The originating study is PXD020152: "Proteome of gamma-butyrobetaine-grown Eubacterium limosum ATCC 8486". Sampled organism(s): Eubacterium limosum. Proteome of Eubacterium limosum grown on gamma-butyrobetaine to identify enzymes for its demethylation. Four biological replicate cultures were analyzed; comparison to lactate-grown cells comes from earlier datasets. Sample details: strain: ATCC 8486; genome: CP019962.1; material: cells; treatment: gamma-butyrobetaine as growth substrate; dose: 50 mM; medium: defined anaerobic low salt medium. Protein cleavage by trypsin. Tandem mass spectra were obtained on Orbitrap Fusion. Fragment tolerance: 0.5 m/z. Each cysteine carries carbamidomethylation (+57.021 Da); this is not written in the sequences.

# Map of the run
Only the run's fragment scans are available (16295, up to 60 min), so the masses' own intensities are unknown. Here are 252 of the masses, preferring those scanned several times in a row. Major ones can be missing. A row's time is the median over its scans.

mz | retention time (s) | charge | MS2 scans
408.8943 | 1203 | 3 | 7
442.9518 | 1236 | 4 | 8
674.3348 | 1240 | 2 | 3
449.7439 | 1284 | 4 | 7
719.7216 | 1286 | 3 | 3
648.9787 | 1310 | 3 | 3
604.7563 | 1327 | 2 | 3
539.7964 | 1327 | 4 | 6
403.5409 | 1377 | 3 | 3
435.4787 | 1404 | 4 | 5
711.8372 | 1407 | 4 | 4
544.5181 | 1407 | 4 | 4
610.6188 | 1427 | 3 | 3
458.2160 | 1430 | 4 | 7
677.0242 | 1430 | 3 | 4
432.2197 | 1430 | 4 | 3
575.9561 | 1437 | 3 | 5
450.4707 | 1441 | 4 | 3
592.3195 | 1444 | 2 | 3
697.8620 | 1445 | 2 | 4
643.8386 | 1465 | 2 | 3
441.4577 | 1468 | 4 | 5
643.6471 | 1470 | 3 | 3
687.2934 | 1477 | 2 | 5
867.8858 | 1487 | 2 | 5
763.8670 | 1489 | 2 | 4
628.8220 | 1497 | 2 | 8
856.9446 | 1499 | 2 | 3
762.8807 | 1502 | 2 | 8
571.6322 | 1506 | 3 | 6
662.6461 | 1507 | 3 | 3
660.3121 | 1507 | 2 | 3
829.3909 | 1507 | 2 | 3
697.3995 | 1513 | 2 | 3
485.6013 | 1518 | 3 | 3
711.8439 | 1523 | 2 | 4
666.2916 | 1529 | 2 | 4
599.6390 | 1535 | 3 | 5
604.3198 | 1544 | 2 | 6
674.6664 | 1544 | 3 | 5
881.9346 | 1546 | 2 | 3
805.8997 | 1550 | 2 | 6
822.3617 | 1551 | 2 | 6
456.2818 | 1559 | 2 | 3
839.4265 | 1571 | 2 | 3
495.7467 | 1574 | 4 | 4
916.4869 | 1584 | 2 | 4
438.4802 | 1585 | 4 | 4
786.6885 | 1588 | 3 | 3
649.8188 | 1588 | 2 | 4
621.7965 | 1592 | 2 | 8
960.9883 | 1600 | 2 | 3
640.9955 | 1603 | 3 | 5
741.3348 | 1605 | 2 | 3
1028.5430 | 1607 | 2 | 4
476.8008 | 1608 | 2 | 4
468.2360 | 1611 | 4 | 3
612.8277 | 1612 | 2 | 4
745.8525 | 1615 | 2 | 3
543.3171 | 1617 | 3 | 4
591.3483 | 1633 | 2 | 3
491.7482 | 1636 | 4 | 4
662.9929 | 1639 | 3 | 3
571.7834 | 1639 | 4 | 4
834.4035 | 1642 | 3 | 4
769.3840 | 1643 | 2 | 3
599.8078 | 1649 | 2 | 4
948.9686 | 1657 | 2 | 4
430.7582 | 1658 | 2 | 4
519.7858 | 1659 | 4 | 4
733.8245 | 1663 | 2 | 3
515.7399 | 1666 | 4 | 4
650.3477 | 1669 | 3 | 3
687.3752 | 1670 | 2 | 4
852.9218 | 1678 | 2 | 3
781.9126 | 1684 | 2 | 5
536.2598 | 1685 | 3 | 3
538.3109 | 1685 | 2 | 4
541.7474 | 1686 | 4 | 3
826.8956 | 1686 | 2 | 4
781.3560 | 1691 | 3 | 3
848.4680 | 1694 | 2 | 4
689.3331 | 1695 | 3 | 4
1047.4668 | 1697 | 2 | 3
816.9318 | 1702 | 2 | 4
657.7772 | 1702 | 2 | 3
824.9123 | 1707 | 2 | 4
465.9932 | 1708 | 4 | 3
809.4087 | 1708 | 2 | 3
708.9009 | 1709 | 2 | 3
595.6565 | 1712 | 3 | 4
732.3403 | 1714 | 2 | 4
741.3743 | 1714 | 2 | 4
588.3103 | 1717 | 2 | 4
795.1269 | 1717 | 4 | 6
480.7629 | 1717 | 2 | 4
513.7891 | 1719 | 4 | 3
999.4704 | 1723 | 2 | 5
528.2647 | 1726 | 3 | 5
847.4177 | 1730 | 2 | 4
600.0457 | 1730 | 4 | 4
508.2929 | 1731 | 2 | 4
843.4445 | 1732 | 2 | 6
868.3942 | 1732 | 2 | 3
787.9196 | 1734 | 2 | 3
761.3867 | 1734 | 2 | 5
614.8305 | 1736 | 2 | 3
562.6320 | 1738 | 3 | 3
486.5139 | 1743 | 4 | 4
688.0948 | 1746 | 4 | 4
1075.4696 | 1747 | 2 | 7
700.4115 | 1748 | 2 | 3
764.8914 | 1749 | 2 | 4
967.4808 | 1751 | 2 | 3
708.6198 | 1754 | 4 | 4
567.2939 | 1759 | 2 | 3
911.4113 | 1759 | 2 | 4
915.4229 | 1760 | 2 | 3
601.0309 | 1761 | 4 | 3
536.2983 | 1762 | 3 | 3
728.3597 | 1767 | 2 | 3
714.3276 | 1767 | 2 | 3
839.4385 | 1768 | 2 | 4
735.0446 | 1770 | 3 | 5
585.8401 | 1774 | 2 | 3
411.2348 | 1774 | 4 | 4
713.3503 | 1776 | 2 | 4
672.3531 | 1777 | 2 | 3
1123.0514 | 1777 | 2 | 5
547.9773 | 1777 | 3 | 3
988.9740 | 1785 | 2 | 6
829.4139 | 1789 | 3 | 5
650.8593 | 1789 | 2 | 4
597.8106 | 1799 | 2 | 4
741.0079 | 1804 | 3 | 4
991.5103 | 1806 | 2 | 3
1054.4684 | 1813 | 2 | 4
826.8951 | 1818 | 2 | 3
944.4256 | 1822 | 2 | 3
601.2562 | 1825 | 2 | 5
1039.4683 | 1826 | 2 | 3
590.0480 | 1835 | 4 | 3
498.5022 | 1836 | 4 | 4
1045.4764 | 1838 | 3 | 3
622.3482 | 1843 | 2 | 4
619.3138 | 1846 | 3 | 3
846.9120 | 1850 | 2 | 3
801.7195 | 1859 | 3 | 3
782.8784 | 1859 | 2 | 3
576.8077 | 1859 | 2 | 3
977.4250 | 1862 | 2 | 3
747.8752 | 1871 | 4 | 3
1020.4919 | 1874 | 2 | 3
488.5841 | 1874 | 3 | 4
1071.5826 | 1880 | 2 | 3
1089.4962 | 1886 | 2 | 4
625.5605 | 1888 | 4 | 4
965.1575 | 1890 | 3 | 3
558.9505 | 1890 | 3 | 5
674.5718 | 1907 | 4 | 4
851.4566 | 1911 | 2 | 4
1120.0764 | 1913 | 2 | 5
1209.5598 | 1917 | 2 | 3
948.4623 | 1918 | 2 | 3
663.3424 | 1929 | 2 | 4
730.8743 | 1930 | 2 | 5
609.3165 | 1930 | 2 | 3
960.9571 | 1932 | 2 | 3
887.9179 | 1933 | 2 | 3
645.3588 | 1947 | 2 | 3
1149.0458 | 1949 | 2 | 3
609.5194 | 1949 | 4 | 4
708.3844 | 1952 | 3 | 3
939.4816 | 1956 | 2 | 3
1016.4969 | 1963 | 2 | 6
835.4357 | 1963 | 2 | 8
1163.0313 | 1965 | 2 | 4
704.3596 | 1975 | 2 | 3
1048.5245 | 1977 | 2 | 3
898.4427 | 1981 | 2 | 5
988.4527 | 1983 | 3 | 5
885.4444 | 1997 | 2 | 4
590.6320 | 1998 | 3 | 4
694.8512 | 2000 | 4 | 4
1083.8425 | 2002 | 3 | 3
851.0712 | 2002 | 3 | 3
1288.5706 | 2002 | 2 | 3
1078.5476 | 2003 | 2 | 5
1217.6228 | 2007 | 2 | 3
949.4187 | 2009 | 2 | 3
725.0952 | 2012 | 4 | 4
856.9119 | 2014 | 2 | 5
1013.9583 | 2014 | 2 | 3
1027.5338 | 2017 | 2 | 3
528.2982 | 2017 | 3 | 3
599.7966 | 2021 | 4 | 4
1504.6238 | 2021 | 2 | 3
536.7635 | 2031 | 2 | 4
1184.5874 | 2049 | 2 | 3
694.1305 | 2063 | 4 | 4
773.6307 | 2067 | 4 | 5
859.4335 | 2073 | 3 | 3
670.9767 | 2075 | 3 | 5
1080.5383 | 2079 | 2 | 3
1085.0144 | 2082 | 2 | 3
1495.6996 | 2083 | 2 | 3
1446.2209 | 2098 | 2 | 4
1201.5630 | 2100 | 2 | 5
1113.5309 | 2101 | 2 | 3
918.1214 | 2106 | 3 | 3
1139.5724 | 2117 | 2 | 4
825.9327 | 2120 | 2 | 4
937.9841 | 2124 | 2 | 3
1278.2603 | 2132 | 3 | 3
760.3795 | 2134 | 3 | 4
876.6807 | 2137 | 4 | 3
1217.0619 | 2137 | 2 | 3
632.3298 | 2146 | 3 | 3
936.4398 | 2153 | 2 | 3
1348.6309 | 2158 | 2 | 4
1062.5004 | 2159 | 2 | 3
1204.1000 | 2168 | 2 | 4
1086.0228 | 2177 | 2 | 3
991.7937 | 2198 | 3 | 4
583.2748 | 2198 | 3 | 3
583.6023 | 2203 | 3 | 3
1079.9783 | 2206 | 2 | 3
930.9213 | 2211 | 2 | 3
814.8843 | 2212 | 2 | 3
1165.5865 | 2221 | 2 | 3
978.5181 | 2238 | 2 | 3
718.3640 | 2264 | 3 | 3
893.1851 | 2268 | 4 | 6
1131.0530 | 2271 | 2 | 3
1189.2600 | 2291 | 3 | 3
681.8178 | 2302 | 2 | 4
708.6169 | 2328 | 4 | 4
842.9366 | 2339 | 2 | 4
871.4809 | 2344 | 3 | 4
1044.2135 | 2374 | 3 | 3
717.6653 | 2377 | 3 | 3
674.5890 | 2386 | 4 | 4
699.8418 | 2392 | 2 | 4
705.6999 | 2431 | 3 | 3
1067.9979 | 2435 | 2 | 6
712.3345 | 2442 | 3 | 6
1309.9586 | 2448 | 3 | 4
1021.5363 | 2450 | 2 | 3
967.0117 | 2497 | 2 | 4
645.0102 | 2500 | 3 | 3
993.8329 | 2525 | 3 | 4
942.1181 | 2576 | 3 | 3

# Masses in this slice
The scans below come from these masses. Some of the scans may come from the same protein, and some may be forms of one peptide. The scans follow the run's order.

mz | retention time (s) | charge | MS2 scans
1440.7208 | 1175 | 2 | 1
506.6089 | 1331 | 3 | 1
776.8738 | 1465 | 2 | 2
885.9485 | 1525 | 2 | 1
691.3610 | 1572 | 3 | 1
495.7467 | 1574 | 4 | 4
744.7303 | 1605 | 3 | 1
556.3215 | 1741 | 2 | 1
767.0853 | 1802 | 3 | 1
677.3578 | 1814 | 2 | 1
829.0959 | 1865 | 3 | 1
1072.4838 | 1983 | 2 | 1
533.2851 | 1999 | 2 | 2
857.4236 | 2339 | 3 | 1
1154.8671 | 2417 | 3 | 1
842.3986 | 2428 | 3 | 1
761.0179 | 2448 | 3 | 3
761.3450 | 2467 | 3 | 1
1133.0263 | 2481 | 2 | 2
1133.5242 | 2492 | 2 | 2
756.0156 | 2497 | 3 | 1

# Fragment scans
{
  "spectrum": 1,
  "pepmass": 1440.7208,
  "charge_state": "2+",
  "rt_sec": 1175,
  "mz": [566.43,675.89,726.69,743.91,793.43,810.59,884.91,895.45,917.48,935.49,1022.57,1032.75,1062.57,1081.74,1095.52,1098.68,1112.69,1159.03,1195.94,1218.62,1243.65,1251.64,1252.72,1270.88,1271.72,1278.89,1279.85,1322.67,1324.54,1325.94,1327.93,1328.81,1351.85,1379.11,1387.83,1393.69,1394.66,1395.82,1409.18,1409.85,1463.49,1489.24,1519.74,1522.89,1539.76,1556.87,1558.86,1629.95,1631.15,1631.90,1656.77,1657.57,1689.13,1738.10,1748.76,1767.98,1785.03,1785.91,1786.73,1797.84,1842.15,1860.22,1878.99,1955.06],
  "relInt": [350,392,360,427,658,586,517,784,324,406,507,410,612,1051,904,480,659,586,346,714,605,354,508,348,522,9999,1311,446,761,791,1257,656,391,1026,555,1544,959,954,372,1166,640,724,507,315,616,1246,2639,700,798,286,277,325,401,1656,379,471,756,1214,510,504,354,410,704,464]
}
Top hit: ILVPM[+15.9949]INEGIEVYAAGTASAADIDTAMK
Estimated probability: 0.90
Protein: 3-hydroxybutyryl-CoA dehydrogenase (B2M23_01185, A0AAC9QR95)
Interpreted peaks:
- 1558.86: b14
- 1393.69: y15
- 1327.93: y26^2
- 1556.87: y16
- 1394.66: y15 isotope
- 1631.15: b15 isotope
- 1785.03: y18
- 1629.95: b15
- 793.43: y7
- 1539.76: y16-NH3
- 1022.57: y10
- 1767.98: y18-NH3
- 1955.06: y20
- 1322.67: y14
- 935.49: y9
- 1251.64: y13
- 917.48: y9-H2O

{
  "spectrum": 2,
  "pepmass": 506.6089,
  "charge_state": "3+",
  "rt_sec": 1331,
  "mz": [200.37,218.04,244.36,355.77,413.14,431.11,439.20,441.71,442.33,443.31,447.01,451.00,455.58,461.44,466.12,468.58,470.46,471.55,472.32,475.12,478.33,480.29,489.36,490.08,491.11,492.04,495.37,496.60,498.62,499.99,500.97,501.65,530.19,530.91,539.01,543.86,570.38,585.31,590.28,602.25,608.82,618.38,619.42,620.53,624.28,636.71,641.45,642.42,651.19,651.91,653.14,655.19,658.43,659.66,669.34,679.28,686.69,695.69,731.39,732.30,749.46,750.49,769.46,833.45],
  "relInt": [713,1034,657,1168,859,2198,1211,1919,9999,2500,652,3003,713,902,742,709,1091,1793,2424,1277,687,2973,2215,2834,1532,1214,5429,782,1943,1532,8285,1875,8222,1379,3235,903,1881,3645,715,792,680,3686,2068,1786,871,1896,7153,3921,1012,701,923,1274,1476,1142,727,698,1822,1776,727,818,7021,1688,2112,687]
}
Top hit: GRIDQAKMDATLAK
Estimated probability: 0.99
Protein: 3-hydroxybutyryl-CoA dehydrogenase (B2M23_01185, A0AAC9QR95)
Interpreted peaks:
- 442.33: b4
- 500.97: parent-H2O^3
- 641.45: b6
- 749.46: y7
- 642.42: b6 isotope
- 618.38: y6
- 585.31: b11-H2O^2
- 539.01: y10^2
- 451.00: b8^2
- 443.31: b4 isotope
- 769.46: b7
- 570.38: b5
- 686.69: b13^2
- 750.49: y7 isotope
- 475.12: y9^2
- 651.19: b12^2
- 653.14: y12^2
- 543.86: b10^2

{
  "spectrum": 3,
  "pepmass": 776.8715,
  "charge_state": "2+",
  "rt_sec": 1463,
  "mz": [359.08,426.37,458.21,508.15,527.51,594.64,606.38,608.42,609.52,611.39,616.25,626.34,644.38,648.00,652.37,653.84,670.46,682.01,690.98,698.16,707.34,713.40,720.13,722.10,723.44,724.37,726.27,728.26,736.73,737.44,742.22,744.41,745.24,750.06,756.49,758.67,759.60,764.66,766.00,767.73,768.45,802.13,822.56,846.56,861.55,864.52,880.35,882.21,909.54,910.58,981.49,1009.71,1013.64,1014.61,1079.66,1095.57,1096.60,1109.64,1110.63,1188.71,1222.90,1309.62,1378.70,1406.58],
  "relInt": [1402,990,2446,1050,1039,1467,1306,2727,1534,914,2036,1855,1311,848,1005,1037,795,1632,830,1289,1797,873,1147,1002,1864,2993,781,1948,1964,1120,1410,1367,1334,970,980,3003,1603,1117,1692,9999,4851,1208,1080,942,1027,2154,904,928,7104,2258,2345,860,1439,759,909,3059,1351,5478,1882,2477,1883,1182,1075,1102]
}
Top hit: DGGTITVSDTSSDGIK
Estimated probability: 0.99
Protein: Penicillin-binding transpeptidase domain-containing protein (PTZ04_09325, A0ABT5UNK9)
Interpreted peaks:
- 767.73: parent-H2O^2
- 909.54: y9
- 1109.64: y11
- 910.58: y9 isotope
- 1222.90: y12
- 1110.63: y11 isotope
- 626.34: b7-H2O
- 707.34: y7
- 644.38: b7
- 606.38: y6
- 1406.58: b15
- 822.56: y8
- 426.37: b5-H2O
- 846.56: b9
- 713.40: b8-H2O
- 690.98: y14^2

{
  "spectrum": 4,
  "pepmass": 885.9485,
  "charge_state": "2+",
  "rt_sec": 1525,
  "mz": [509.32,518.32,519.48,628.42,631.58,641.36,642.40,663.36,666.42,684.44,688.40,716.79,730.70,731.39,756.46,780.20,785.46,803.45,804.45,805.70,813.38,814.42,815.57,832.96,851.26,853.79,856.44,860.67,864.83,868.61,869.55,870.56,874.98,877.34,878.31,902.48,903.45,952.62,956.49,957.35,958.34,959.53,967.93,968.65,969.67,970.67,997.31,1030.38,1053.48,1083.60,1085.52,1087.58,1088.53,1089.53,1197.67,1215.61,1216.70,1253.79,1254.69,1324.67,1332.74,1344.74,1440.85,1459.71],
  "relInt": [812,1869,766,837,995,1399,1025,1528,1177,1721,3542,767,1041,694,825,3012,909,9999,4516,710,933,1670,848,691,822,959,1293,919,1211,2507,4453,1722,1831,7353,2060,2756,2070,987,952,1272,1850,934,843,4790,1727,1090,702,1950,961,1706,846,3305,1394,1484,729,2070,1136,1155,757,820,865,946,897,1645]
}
Top hit: LVVDEQGQVN[+0.9840]GLGEQGK
Estimated probability: 0.99
Protein: Phage minor structural protein GP20 (B2M23_05345, A0AAC9QSL5)
Interpreted peaks:
- 803.45: y8
- 877.34: parent-H2O^2
- 968.65: b9
- 804.45: y8 isotope
- 869.55: b8
- 688.40: y7
- 1087.58: y11
- 780.20: y15^2
- 902.48: y9
- 1215.61: y12
- 518.32: y5
- 969.67: b9 isotope
- 870.56: b8 isotope
- 684.44: b6
- 1083.60: b10
- 1459.71: y14
- 1088.53: y11 isotope
- 666.42: b6-H2O
- 1253.79: b12
- 1216.70: y12 isotope
- 1344.74: y13
- 785.46: y8-H2O
- 519.48: y5 isotope
- 1254.69: b12 isotope
- 1197.67: y12-H2O

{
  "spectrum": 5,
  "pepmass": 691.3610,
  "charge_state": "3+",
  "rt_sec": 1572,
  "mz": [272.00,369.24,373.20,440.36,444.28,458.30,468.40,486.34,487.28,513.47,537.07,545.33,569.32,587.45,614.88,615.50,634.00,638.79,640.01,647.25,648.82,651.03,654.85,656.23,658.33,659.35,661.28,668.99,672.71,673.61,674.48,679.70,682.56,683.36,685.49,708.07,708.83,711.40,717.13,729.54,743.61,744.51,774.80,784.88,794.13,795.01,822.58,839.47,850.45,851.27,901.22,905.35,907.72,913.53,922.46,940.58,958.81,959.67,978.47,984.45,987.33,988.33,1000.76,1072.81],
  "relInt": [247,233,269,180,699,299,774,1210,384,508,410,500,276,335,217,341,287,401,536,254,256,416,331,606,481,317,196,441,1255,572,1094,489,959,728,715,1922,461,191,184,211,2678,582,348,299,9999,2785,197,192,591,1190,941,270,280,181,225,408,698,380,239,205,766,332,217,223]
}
Top hit: VGDTITAADRPATEPLPGYK
Estimated probability: 0.99
Protein: Elongation factor 4 (lepA, A0AAC9QU08)
Interpreted peaks:
- 794.13: y15^2
- 743.61: y14^2
- 708.07: y13^2
- 672.71: y12^2
- 486.34: b5
- 674.48: y6
- 901.22: y17^2
- 658.33: b7
- 537.07: y10^2
- 487.28: b5 isotope
- 587.45: b6
- 569.32: b6-H2O
- 373.20: b4
- 614.88: y11^2
- 729.54: b8

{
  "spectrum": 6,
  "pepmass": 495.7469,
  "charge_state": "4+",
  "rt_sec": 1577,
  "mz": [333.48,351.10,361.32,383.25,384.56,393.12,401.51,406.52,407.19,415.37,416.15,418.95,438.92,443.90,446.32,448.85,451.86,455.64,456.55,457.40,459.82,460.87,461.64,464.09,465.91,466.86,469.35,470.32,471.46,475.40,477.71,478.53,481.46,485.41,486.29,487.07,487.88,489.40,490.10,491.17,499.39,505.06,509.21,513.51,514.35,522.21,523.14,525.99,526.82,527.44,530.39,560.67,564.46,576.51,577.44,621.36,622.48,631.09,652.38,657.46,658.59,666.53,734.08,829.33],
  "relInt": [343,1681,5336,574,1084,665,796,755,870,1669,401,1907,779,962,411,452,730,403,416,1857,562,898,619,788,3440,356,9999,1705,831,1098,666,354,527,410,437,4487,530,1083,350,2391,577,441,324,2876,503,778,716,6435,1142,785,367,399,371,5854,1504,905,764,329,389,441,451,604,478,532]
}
Top hit: unassigned

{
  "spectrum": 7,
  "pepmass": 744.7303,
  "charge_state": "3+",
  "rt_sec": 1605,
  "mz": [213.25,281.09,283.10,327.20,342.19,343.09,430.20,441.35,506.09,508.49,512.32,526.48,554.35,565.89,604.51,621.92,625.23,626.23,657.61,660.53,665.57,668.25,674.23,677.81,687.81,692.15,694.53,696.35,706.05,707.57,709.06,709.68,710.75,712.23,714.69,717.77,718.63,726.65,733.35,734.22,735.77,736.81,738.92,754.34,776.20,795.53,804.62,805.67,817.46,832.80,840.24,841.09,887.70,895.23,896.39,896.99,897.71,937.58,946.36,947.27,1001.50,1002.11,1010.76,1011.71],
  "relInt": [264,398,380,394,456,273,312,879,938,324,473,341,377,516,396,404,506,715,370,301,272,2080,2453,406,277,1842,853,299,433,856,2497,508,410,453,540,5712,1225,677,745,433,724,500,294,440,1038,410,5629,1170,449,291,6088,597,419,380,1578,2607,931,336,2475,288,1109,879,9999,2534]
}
Top hit: LVEVIAGYHTSQ[+0.9840]ETVDTIKK
Estimated probability: 0.45
Protein: 3-hydroxybutyryl-CoA dehydrogenase (B2M23_01185, A0AAC9QR95), if the peptide is right
Interpreted peaks:
- 1010.76: y18^2
- 840.24: y15^2
- 804.62: y7 or y14^2
- 946.36: y17^2
- 674.23: y18^3
- 896.39: y16^2
- 1001.50: y18-H2O^2
- 776.20: y13^2
- 441.35: b4
- 694.53: y12^2
- 342.19: b3
- 604.51: y5
- 554.35: b5
- 213.25: b2

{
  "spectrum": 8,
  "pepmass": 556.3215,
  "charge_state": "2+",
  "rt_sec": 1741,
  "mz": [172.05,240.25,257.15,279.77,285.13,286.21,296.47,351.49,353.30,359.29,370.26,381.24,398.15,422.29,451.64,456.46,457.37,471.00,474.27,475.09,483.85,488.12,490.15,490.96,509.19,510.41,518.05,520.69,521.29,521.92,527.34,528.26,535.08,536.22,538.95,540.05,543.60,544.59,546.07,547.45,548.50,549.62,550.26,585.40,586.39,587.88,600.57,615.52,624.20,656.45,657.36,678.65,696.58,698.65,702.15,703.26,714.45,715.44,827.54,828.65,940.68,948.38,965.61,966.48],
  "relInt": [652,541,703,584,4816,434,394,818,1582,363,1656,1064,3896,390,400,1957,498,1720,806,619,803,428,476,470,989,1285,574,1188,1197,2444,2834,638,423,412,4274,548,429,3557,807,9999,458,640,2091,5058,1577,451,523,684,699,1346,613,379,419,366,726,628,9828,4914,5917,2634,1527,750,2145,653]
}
Top hit: GNLLEEPVLK
Estimated probability: 0.99
Protein: MarR family transcriptional regulator (B2M23_07605, A0AAC9W2R0)
Interpreted peaks:
- 547.45: parent-H2O^2
- 714.45: y6
- 827.54: y7
- 585.40: y5
- 715.44: y6 isotope
- 285.13: b3
- 398.15: b4
- 527.34: b5
- 828.65: y7 isotope
- 965.61: b9
- 456.46: y4
- 471.00: y8^2
- 370.26: a4
- 586.39: y5 isotope
- 940.68: y8
- 656.45: b6
- 381.24: b4-NH3
- 257.15: a3
- 966.48: b9 isotope
- 172.05: b2
- 528.26: b5 isotope
- 657.36: b6 isotope
- 457.37: y4 isotope
- 359.29: y3

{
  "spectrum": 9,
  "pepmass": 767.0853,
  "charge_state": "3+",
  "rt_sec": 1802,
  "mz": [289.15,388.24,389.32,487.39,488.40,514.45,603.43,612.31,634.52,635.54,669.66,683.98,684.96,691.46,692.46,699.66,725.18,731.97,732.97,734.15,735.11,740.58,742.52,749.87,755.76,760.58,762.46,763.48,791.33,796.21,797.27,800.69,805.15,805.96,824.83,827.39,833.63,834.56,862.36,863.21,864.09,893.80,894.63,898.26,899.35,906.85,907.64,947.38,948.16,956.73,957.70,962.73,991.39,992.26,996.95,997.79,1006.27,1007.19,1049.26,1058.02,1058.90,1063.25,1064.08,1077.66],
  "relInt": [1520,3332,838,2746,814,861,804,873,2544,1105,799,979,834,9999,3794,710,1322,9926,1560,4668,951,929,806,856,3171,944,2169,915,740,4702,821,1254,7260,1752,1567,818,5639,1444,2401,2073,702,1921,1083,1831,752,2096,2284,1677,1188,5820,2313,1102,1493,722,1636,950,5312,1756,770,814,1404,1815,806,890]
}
Top hit: IATDIGKTPVQVNEAAGFVVNR
Estimated probability: 0.99
Protein: 3-hydroxybutyryl-CoA dehydrogenase (B2M23_01185, A0AAC9QR95)
Interpreted peaks:
- 691.46: y6
- 805.15: b16^2
- 956.73: b19^2
- 833.63: y8 or b17^2
- 1006.27: b20^2
- 796.21: b16-H2O^2
- 734.15: b14^2
- 692.46: y6 isotope
- 388.24: y3
- 487.39: y4
- 634.52: y5
- 762.46: y7
- 893.80: y17^2
- 1063.25: b21^2
- 289.15: y2
- 635.54: y5 isotope
- 763.48: y7 isotope
- 514.45: b5
- 389.32: y3 isotope
- 488.40: y4 isotope
- 603.43: b12-H2O^2
- 669.66: b13^2
- 1049.26: y20-H2O^2
- 699.66: b7

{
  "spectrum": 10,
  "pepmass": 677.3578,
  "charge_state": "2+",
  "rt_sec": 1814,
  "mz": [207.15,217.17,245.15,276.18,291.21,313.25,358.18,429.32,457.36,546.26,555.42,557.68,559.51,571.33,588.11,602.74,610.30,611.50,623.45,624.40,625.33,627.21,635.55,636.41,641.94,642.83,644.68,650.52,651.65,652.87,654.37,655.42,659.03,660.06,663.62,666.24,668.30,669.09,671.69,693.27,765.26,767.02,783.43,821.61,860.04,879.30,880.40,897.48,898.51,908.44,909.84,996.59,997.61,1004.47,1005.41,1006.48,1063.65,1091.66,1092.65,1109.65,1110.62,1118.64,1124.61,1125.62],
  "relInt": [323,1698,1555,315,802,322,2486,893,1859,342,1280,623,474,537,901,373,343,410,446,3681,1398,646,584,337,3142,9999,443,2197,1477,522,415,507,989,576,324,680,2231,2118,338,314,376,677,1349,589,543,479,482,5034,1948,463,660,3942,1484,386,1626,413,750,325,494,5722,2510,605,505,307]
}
Top hit: MILVNTDYISGK
Estimated probability: 0.99
Protein: UPF0145 protein B2M23_01160 (B2M23_01160, A0A0U3E802)
Interpreted peaks:
- 1109.65: y10
- 897.48: y8
- 996.59: y9
- 1110.62: y10 isotope
- 358.18: b3
- 668.30: parent-H2O^2
- 898.51: y8 isotope
- 457.36: b4
- 217.17: a2
- 245.15: b2
- 997.61: y9 isotope
- 783.43: y7
- 555.42: y10^2
- 429.32: a4
- 291.21: y3
- 1063.65: b9
- 571.33: b5
- 655.42: b6-NH3
- 1092.65: y10-NH3
- 880.40: y8-NH3
- 654.37: b6-H2O
- 1091.66: y10-H2O

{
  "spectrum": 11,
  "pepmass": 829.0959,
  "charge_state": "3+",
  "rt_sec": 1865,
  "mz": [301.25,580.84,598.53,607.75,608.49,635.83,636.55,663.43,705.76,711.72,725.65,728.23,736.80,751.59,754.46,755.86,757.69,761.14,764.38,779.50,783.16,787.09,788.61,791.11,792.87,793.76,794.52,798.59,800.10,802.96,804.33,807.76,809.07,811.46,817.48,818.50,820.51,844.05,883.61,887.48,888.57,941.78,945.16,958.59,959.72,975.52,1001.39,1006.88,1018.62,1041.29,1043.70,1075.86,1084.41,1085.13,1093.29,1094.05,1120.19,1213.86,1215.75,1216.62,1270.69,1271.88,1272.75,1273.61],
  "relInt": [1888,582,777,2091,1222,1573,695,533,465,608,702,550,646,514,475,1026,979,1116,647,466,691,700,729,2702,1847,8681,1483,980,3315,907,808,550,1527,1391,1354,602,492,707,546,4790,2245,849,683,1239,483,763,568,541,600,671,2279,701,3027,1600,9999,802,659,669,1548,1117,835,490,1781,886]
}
Top hit: GSILDKDGNMLAGPGTAPSVGFVPGK
Estimated probability: 0.90
Protein: Penicillin-binding transpeptidase domain-containing protein (PTZ04_09325, A0ABT5UNK9)
Interpreted peaks:
- 1093.29: b23^2
- 793.76: y17^2
- 887.48: y9
- 800.10: b17^2
- 1084.41: b23-H2O^2
- 791.11: b17-H2O^2
- 1043.70: b22^2
- 888.57: y9 isotope
- 607.75: y13^2
- 301.25: y3
- 1272.75: b13
- 635.83: y14^2
- 1215.75: b12
- 958.59: y10
- 608.49: b12^2
- 1216.62: b12 isotope
- 1273.61: b13 isotope
- 941.78: b20^2
- 1270.69: y14
- 1213.86: y13
- 764.38: b16^2
- 728.23: y16^2
- 1271.88: y14 isotope
- 959.72: y10 isotope

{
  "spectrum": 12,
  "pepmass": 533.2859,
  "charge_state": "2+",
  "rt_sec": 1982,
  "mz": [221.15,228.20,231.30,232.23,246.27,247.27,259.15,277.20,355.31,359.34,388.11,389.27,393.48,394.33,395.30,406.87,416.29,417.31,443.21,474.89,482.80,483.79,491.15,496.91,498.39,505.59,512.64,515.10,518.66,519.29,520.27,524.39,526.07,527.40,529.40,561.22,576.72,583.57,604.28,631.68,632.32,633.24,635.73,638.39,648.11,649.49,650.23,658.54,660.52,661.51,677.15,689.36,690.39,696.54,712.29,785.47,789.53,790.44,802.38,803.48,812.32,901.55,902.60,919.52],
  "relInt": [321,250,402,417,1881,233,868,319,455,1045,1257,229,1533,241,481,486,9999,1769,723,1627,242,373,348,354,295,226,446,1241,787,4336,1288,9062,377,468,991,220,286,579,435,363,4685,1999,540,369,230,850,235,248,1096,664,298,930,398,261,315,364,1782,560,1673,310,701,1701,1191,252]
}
Top hit: EFEMLGLVK
Estimated probability: 0.99
Protein: UPF0145 protein B2M23_01160 (B2M23_01160, A0A0U3E802)
Interpreted peaks:
- 416.29: y4
- 524.39: parent-H2O^2
- 632.32: b5-H2O
- 519.29: b4-H2O
- 633.24: b5-H2O isotope
- 246.27: y2
- 789.53: y7
- 417.31: y4 isotope
- 901.55: b8-H2O
- 802.38: b7-H2O
- 520.27: b4-H2O isotope
- 388.11: b3-H2O
- 902.60: b8-H2O isotope
- 660.52: y6
- 359.34: y3
- 529.40: y5
- 689.36: b6-H2O
- 259.15: b2-H2O
- 790.44: y7 isotope
- 395.30: y7^2
- 690.39: b6-H2O isotope
- 277.20: b2
- 803.48: b7-H2O isotope
- 228.20: y2-H2O
- 389.27: b3-H2O isotope

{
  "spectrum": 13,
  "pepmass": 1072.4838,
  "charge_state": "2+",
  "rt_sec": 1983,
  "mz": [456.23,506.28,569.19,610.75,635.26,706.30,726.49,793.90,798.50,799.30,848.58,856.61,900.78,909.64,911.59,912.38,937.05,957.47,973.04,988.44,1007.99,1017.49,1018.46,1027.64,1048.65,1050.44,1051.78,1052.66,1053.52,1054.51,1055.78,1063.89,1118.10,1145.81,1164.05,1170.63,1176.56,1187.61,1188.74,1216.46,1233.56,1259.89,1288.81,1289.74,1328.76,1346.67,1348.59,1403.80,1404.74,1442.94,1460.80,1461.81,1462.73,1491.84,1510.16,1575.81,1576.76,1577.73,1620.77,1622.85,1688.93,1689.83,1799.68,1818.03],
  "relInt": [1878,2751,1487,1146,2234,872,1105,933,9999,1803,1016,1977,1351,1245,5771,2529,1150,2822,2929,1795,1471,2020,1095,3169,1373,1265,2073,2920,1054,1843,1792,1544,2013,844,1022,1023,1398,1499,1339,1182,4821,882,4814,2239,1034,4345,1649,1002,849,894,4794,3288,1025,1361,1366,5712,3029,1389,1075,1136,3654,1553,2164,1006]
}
Top hit: YYEIDGDTLYLYETEEK
Estimated probability: 0.99
Protein: Lipoprotein (PTZ04_01920, A0ABT5UJD1)
Interpreted peaks:
- 798.50: y6
- 911.59: y7
- 1575.81: y13
- 1233.56: b10
- 1288.81: y10
- 1460.80: y12
- 1346.67: b11
- 1688.93: y14
- 1461.81: y12 isotope
- 1576.76: y13 isotope
- 957.47: b8
- 506.28: y4
- 1289.74: y10 isotope
- 635.26: y5
- 456.23: b3
- 799.30: y6 isotope
- 1689.83: y14 isotope
- 1187.61: y9
- 1491.84: b12-H2O
- 1188.74: y9 isotope
- 909.64: y15^2
- 1620.77: b13-H2O
- 1328.76: b11-H2O
- 1170.63: y9-NH3
- 1818.03: y15
- 1403.80: y11
- 1404.74: y11 isotope

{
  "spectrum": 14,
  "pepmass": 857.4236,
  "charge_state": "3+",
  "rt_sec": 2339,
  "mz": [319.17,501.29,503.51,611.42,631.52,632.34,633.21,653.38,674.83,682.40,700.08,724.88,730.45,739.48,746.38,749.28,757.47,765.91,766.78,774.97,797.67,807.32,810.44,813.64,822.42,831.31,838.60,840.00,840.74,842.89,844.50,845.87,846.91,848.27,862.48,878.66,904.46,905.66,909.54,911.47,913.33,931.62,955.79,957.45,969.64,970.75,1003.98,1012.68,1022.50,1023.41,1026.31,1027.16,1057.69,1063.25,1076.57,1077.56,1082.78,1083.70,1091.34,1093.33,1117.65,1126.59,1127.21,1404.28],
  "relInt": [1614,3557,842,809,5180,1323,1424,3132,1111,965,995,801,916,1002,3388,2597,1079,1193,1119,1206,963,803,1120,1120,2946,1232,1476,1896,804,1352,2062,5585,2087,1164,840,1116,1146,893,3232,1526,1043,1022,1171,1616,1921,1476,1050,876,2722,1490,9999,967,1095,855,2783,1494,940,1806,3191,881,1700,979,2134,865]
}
Top hit: GFDVQTTIDTGLQTALYDQLAGDK
Estimated probability: 0.99
Protein: Penicillin-binding transpeptidase domain-containing protein (PTZ04_09325, A0ABT5UNK9)
Interpreted peaks:
- 631.52: y6
- 746.38: y7
- 909.54: y8
- 1091.34: b20^2
- 822.42: b16-H2O^2
- 1076.57: y20^2 or y10-NH3
- 1022.50: y9
- 749.28: b7
- 844.50: b8-H2O
- 319.17: y3
- 911.47: y17^2
- 1023.41: y9 isotope
- 632.34: y6 isotope
- 774.97: b15^2
- 765.91: b15-H2O^2
- 739.48: b14^2
- 797.67: y15^2
- 730.45: b14-H2O^2
- 1012.68: y19^2
- 862.48: b8

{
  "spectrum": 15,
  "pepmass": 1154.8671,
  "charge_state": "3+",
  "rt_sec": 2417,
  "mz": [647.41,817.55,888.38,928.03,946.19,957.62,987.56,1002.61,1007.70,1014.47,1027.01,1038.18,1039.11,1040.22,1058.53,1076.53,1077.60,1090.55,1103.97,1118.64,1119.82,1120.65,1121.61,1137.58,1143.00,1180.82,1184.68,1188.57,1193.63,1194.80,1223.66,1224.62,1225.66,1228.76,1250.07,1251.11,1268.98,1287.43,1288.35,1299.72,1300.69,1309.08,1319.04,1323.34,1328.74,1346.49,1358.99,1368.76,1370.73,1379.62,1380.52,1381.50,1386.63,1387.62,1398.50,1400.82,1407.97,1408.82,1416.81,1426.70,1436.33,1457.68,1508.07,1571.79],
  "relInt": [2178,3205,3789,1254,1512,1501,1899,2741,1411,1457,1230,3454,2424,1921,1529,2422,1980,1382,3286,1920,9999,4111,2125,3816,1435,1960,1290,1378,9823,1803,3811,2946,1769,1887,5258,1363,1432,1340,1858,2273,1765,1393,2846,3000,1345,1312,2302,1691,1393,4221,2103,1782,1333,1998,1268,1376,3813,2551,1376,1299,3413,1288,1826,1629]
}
Top hit: SSEDTALCVLFYADQ[+0.9840]TDESPLMVAAVAEGAGDK at M+1
Estimated probability: 0.55
Could also be: SSEDTALCVLFYADQTDESPLMVAAVAEGAGDK at M+2 [0.35]
The 1 Da shift has two readings: isotope or deamidation.
Protein: Penicillin-binding transpeptidase domain-containing protein (PTZ04_09325, A0ABT5UNK9)
Interpreted peaks (best match):
- 1119.82: y22^2
- 1193.63: y23^2
- 1250.07: y24^2
- 1379.62: y26^2
- 1407.97: b26^2
- 1223.66: b11
- 888.38: y10
- 1436.33: y27^2
- 817.55: y9
- 1323.34: b24^2
- 1224.62: b11 isotope
- 1076.53: b10
- 1358.99: b25^2
- 1299.72: y25^2
- 647.41: y7
- 1077.60: b10 isotope
- 1118.64: y12
- 987.56: y11
- 1058.53: b10-H2O or b19-H2O^2
- 1328.74: y14
- 1386.63: b12
- 1457.68: b13

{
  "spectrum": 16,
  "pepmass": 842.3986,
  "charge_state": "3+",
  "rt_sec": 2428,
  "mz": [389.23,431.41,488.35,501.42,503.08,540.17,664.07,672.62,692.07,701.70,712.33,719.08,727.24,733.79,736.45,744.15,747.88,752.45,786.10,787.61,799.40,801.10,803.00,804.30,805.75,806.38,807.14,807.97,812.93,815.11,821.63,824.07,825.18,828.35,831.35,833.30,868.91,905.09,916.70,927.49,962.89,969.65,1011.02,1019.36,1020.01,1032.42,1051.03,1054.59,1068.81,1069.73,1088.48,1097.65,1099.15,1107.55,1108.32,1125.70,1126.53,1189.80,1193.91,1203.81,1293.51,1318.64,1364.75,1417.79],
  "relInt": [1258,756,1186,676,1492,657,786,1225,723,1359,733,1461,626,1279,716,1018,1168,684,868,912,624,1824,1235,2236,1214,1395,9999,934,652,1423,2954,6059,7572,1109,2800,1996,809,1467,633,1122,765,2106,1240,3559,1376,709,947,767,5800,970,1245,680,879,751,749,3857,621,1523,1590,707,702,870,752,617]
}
Top hit: unidentified

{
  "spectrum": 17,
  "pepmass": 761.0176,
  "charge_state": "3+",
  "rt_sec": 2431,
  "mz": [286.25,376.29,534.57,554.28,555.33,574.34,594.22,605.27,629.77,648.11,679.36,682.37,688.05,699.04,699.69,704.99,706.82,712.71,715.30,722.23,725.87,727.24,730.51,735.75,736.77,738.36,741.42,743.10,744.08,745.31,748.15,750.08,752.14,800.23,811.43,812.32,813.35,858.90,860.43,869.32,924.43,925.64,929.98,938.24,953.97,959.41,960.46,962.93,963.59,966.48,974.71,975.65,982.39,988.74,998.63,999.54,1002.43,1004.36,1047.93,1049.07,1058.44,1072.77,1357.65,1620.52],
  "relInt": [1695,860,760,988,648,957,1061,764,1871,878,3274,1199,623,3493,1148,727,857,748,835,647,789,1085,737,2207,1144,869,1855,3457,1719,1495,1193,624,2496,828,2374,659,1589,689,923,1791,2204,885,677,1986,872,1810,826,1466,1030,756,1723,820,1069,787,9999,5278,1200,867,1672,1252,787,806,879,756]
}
Top hit: DAVADCDLVVEAVLEQM[+15.9949]EMK
Estimated probability: 0.70
Could also be: DAVADCDLVVEAVLEQMEM[+15.9949]K [0.25]
The peaks do not settle the modification site.
Protein: 3-hydroxybutyryl-CoA dehydrogenase (B2M23_01185, A0AAC9QR95)
Interpreted peaks (best match):
- 998.63: y17^2
- 679.36: b13^2
- 811.43: y6
- 924.43: y7
- 938.24: b17^2
- 629.77: b12^2
- 959.41: b9
- 286.25: b3
- 1047.93: y18^2
- 962.93: y16^2
- 1002.43: b18^2
- 682.37: y5
- 594.22: b11^2
- 554.28: y4
- 860.43: b8
- 1357.65: b13
- 953.97: y16-H2O^2
- 960.46: b9 isotope
- 1058.44: b10
- 812.32: y6 isotope

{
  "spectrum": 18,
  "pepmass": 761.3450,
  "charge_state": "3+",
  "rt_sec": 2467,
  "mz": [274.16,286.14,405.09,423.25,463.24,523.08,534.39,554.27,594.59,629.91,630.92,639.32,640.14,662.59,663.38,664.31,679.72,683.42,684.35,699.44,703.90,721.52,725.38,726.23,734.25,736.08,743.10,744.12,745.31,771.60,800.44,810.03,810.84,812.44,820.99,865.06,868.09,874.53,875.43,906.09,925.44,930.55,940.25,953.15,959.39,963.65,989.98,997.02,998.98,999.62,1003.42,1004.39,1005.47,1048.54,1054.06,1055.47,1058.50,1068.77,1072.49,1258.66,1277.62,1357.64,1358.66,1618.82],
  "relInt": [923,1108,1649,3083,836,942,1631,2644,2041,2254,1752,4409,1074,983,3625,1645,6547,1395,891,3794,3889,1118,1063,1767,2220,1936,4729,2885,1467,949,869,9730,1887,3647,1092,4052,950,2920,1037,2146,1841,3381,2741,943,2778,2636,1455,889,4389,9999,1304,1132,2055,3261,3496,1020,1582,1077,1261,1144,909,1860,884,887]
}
Top hit: DAVADCDLVVEAVLEQ[+0.9840]MEM[+15.9949]K
Estimated probability: 0.95
Protein: 3-hydroxybutyryl-CoA dehydrogenase (B2M23_01185, A0AAC9QR95)
Interpreted peaks:
- 679.72: b13^2
- 998.98: y17^2
- 865.06: b16^2
- 812.44: y6
- 930.55: b17^2
- 1048.54: y18^2
- 423.25: y3
- 959.39: b9
- 554.27: y4
- 963.65: y16^2
- 629.91: b12^2
- 906.09: y15^2
- 594.59: b11^2
- 736.08: b14^2
- 1357.64: b13
- 925.44: y7
- 1058.50: b10
- 683.42: y5
- 1258.66: b12
- 286.14: b3
- 1068.77: b19^2
- 662.59: y11^2
- 1358.66: b13 isotope
- 800.44: b15^2
- 463.24: y7^2

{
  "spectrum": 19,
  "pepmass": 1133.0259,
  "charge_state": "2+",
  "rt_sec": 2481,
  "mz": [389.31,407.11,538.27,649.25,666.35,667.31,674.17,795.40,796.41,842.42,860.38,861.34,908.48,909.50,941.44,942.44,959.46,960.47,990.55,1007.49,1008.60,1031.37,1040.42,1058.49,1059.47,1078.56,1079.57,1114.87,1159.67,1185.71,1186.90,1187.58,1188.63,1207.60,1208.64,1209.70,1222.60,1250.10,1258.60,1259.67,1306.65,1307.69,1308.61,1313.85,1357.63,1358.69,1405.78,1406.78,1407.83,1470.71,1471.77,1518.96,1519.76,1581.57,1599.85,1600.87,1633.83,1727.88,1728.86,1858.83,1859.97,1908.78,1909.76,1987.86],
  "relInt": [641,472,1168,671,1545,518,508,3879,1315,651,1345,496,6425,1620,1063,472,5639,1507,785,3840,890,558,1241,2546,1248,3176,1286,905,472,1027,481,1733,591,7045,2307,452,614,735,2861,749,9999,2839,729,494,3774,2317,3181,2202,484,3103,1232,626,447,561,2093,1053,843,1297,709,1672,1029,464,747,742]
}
Compared with scan 18, the neutral mass is about 16.98 Da lighter. The peaks in common include that scan's b9, b10, b12 and b13. Moved by the same mass: scan 18's y5 to 666.35, y6 to 795.40, y7 to 908.48.
Top hit: DAVADCDLVVEAVLEQMEMK
Estimated probability: 0.99
Protein: 3-hydroxybutyryl-CoA dehydrogenase (B2M23_01185, A0AAC9QR95)
Interpreted peaks:
- 1306.65: y11
- 1207.60: y10
- 908.48: y7
- 959.46: b9
- 795.40: y6
- 1007.49: y8
- 1357.63: b13
- 1405.78: y12
- 1078.56: y9
- 1470.71: b14
- 1258.60: b12
- 1307.69: y11 isotope
- 1058.49: b10
- 1358.69: b13 isotope
- 1208.64: y10 isotope
- 1406.78: y12 isotope
- 1599.85: b15
- 1187.58: b11
- 1858.83: b17
- 909.50: y7 isotope
- 666.35: y5
- 960.47: b9 isotope
- 860.38: b8
- 796.41: y6 isotope
- 1727.88: b16
- 1079.57: y9 isotope
- 1059.47: b10 isotope
- 1040.42: b10-H2O or y18^2
- 1471.77: b14 isotope
- 538.27: y4
- 941.44: b9-H2O
- 1600.87: b15 isotope
- 1859.97: b17 isotope
- 1008.60: y8 isotope
- 1633.83: y14
- 1259.67: b12 isotope
- 1987.86: b18
- 1728.86: b16 isotope
- 649.25: y5-NH3
- 842.42: b8-H2O
- 389.31: y3-H2O
- 1518.96: y13
- 1188.63: b11 isotope
- 667.31: y5 isotope
- 861.34: b8 isotope
- 407.11: y3
- 1159.67: a11
- 1908.78: y16

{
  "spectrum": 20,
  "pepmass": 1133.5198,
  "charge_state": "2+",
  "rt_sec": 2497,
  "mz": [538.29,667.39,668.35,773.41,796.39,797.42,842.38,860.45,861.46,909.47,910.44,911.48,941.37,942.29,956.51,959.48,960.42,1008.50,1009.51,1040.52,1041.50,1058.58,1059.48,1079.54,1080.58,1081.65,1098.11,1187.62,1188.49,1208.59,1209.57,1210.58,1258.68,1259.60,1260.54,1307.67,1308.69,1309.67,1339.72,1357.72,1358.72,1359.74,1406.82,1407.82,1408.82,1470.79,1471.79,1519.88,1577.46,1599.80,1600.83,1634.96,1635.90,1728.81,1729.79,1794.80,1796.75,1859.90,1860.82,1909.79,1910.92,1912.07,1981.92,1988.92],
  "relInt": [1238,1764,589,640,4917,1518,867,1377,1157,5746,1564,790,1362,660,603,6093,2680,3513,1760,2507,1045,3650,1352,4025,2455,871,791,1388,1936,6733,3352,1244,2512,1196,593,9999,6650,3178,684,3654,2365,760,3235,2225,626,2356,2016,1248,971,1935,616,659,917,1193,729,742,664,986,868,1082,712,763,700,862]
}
Relative to scan 19, this peptide measures about 0.99 Da heavier. Shared peaks include scan 19's b9, b10, b11, b12, b13, b14, b15 and y4.
Top hit: DAVADCDLVVEAVLEQ[+0.9840]MEMK
Estimated probability: 0.99
Protein: 3-hydroxybutyryl-CoA dehydrogenase (B2M23_01185, A0AAC9QR95)
Interpreted peaks:
- 1307.67: y11
- 1208.59: y10
- 1308.69: y11 isotope
- 959.48: b9
- 909.47: y7
- 796.39: y6
- 1079.54: y9
- 1357.72: b13
- 1058.58: b10
- 1008.50: y8
- 1209.57: y10 isotope
- 1406.82: y12
- 960.42: b9 isotope
- 1258.68: b12
- 1040.52: b10-H2O or y18^2
- 1080.58: y9 isotope
- 1358.72: b13 isotope
- 1470.79: b14
- 1407.82: y12 isotope
- 1471.79: b14 isotope
- 1599.80: b15
- 667.39: y5
- 1009.51: y8 isotope
- 910.44: y7 isotope
- 797.42: y6 isotope
- 1187.62: b11
- 860.45: b8
- 941.37: b9-H2O
- 1059.48: b10 isotope
- 1519.88: y13
- 538.29: y4
- 1259.60: b12 isotope
- 1728.81: b16
- 1909.79: y16
- 1859.90: b17
- 1860.82: b17 isotope
- 842.38: b8-H2O
- 1988.92: b18
- 1794.80: y15
- 1729.79: b16 isotope
- 1910.92: y16 isotope
- 1339.72: b13-H2O
- 942.29: b9-H2O isotope
- 1634.96: y14
- 1600.83: b15 isotope
- 668.35: y5 isotope

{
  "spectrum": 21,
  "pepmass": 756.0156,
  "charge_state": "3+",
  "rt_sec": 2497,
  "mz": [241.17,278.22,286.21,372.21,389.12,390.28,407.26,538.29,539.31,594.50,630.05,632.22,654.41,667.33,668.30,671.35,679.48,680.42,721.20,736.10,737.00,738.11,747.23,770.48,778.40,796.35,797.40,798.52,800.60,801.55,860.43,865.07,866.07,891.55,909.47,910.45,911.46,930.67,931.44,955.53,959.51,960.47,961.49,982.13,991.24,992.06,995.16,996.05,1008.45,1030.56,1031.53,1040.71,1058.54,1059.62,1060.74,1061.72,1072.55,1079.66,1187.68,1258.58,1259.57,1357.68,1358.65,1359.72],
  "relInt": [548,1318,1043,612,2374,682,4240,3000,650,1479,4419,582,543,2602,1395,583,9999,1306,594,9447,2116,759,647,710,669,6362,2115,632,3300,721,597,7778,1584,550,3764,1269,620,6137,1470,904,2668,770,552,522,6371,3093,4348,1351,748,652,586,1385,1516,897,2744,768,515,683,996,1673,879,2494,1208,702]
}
Same neutral mass as scan 20, at another charge and at about the same time. Recurring here: scan 20's b12, b13, y4, y5, y6, y7, y8 and y9.
Top hit: DAVADCDLVVEAVLEQ[+0.9840]MEMK
Estimated probability: 0.99
Protein: 3-hydroxybutyryl-CoA dehydrogenase (B2M23_01185, A0AAC9QR95)
Interpreted peaks:
- 679.48: b13^2
- 736.10: b14^2
- 865.07: b16^2
- 991.24: y17^2
- 796.35: y6
- 930.67: b17^2
- 630.05: b12^2
- 995.16: b18^2
- 407.26: y3
- 909.47: y7
- 800.60: b15^2
- 538.29: y4
- 1060.74: b19^2
- 959.51: b9
- 667.33: y5
- 1357.68: b13
- 797.40: y6 isotope
- 1258.58: b12
- 1058.54: b10
- 594.50: b11^2
- 668.30: y5 isotope
- 1040.71: y18^2
- 278.22: y2
- 910.45: y7 isotope
- 1358.65: b13 isotope
- 286.21: b3
- 1187.68: b11
- 955.53: y16^2
- 1059.62: b10 isotope
- 1259.57: b12 isotope
- 960.47: b9 isotope
- 1008.45: y8
- 1079.66: y9
- 778.40: y6-H2O
- 539.31: y4 isotope
- 747.23: b7
- 860.43: b8
- 632.22: b6
- 654.41: y11^2
- 982.13: y17-H2O^2

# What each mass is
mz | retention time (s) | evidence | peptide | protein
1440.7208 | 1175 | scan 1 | ILVPM[+15.9949]INEGIEVYAAGTASAADIDTAMK | 3-hydroxybutyryl-CoA dehydrogenase (A0AAC9QR95)
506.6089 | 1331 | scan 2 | GRIDQAKMDATLAK | 3-hydroxybutyryl-CoA dehydrogenase (A0AAC9QR95)
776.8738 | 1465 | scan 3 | DGGTITVSDTSSDGIK | Penicillin-binding transpeptidase domain-containing protein (A0ABT5UNK9)
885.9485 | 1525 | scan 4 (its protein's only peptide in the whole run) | LVVDEQGQVN[+0.9840]GLGEQGK | Phage minor structural protein GP20 (A0AAC9QSL5) (rests on one peptide)
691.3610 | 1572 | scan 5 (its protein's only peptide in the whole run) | VGDTITAADRPATEPLPGYK | lepA (rests on one peptide)
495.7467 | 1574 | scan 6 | unlabelled | -
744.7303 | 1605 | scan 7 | LVEVIAGYHTSQ[+0.9840]ETVDTIKK (only a guess) | 3-hydroxybutyryl-CoA dehydrogenase (A0AAC9QR95), if the peptide is right
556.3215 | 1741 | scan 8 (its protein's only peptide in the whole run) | GNLLEEPVLK | MarR family transcriptional regulator (A0AAC9W2R0) (rests on one peptide)
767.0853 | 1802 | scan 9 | IATDIGKTPVQVNEAAGFVVNR | 3-hydroxybutyryl-CoA dehydrogenase (A0AAC9QR95)
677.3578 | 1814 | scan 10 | MILVNTDYISGK | UPF0145 protein B2M23_01160 (A0A0U3E802)
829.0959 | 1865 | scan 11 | GSILDKDGNMLAGPGTAPSVGFVPGK | Penicillin-binding transpeptidase domain-containing protein (A0ABT5UNK9)
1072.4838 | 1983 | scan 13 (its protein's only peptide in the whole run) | YYEIDGDTLYLYETEEK | Lipoprotein (A0ABT5UJD1) (rests on one peptide)
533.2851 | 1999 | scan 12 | EFEMLGLVK | UPF0145 protein B2M23_01160 (A0A0U3E802)
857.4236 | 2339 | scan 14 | GFDVQTTIDTGLQTALYDQLAGDK | Penicillin-binding transpeptidase domain-containing protein (A0ABT5UNK9)
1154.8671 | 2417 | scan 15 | SSEDTALCVLFYADQ[+0.9840]TDESPLMVAAVAEGAGDK at M+1 (uncertain) | Penicillin-binding transpeptidase domain-containing protein (A0ABT5UNK9)
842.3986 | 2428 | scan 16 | unlabelled | -
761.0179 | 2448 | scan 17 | DAVADCDLVVEAVLEQM[+15.9949]EMK (site uncertain) | 3-hydroxybutyryl-CoA dehydrogenase (A0AAC9QR95)
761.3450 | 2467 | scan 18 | DAVADCDLVVEAVLEQ[+0.9840]MEM[+15.9949]K | 3-hydroxybutyryl-CoA dehydrogenase (A0AAC9QR95)
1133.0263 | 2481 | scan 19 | DAVADCDLVVEAVLEQMEMK | 3-hydroxybutyryl-CoA dehydrogenase (A0AAC9QR95)
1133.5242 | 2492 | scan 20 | DAVADCDLVVEAVLEQ[+0.9840]MEMK | 3-hydroxybutyryl-CoA dehydrogenase (A0AAC9QR95)
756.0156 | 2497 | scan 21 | DAVADCDLVVEAVLEQ[+0.9840]MEMK | 3-hydroxybutyryl-CoA dehydrogenase (A0AAC9QR95)

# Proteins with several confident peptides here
- Scans 1, 2, 9, 17, 18, 19, 20 and 21: 4 peptides of 3-hydroxybutyryl-CoA dehydrogenase (B2M23_01185, A0AAC9QR95). These scans cover residues 55-68, 75-94 and 165-214 of its 279 residues. Scan 7 may belong here too.
- Scans 3, 11, 14 and 15: 4 peptides of Penicillin-binding transpeptidase domain-containing protein (PTZ04_09325, A0ABT5UNK9). These scans cover residues 163-188, 312-327, 340-363 and 559-591 of its 605 residues.
- Scans 10 and 12: 2 peptides of UPF0145 protein B2M23_01160 (B2M23_01160, A0A0U3E802). These scans cover residues 1-21 of its 103 residues.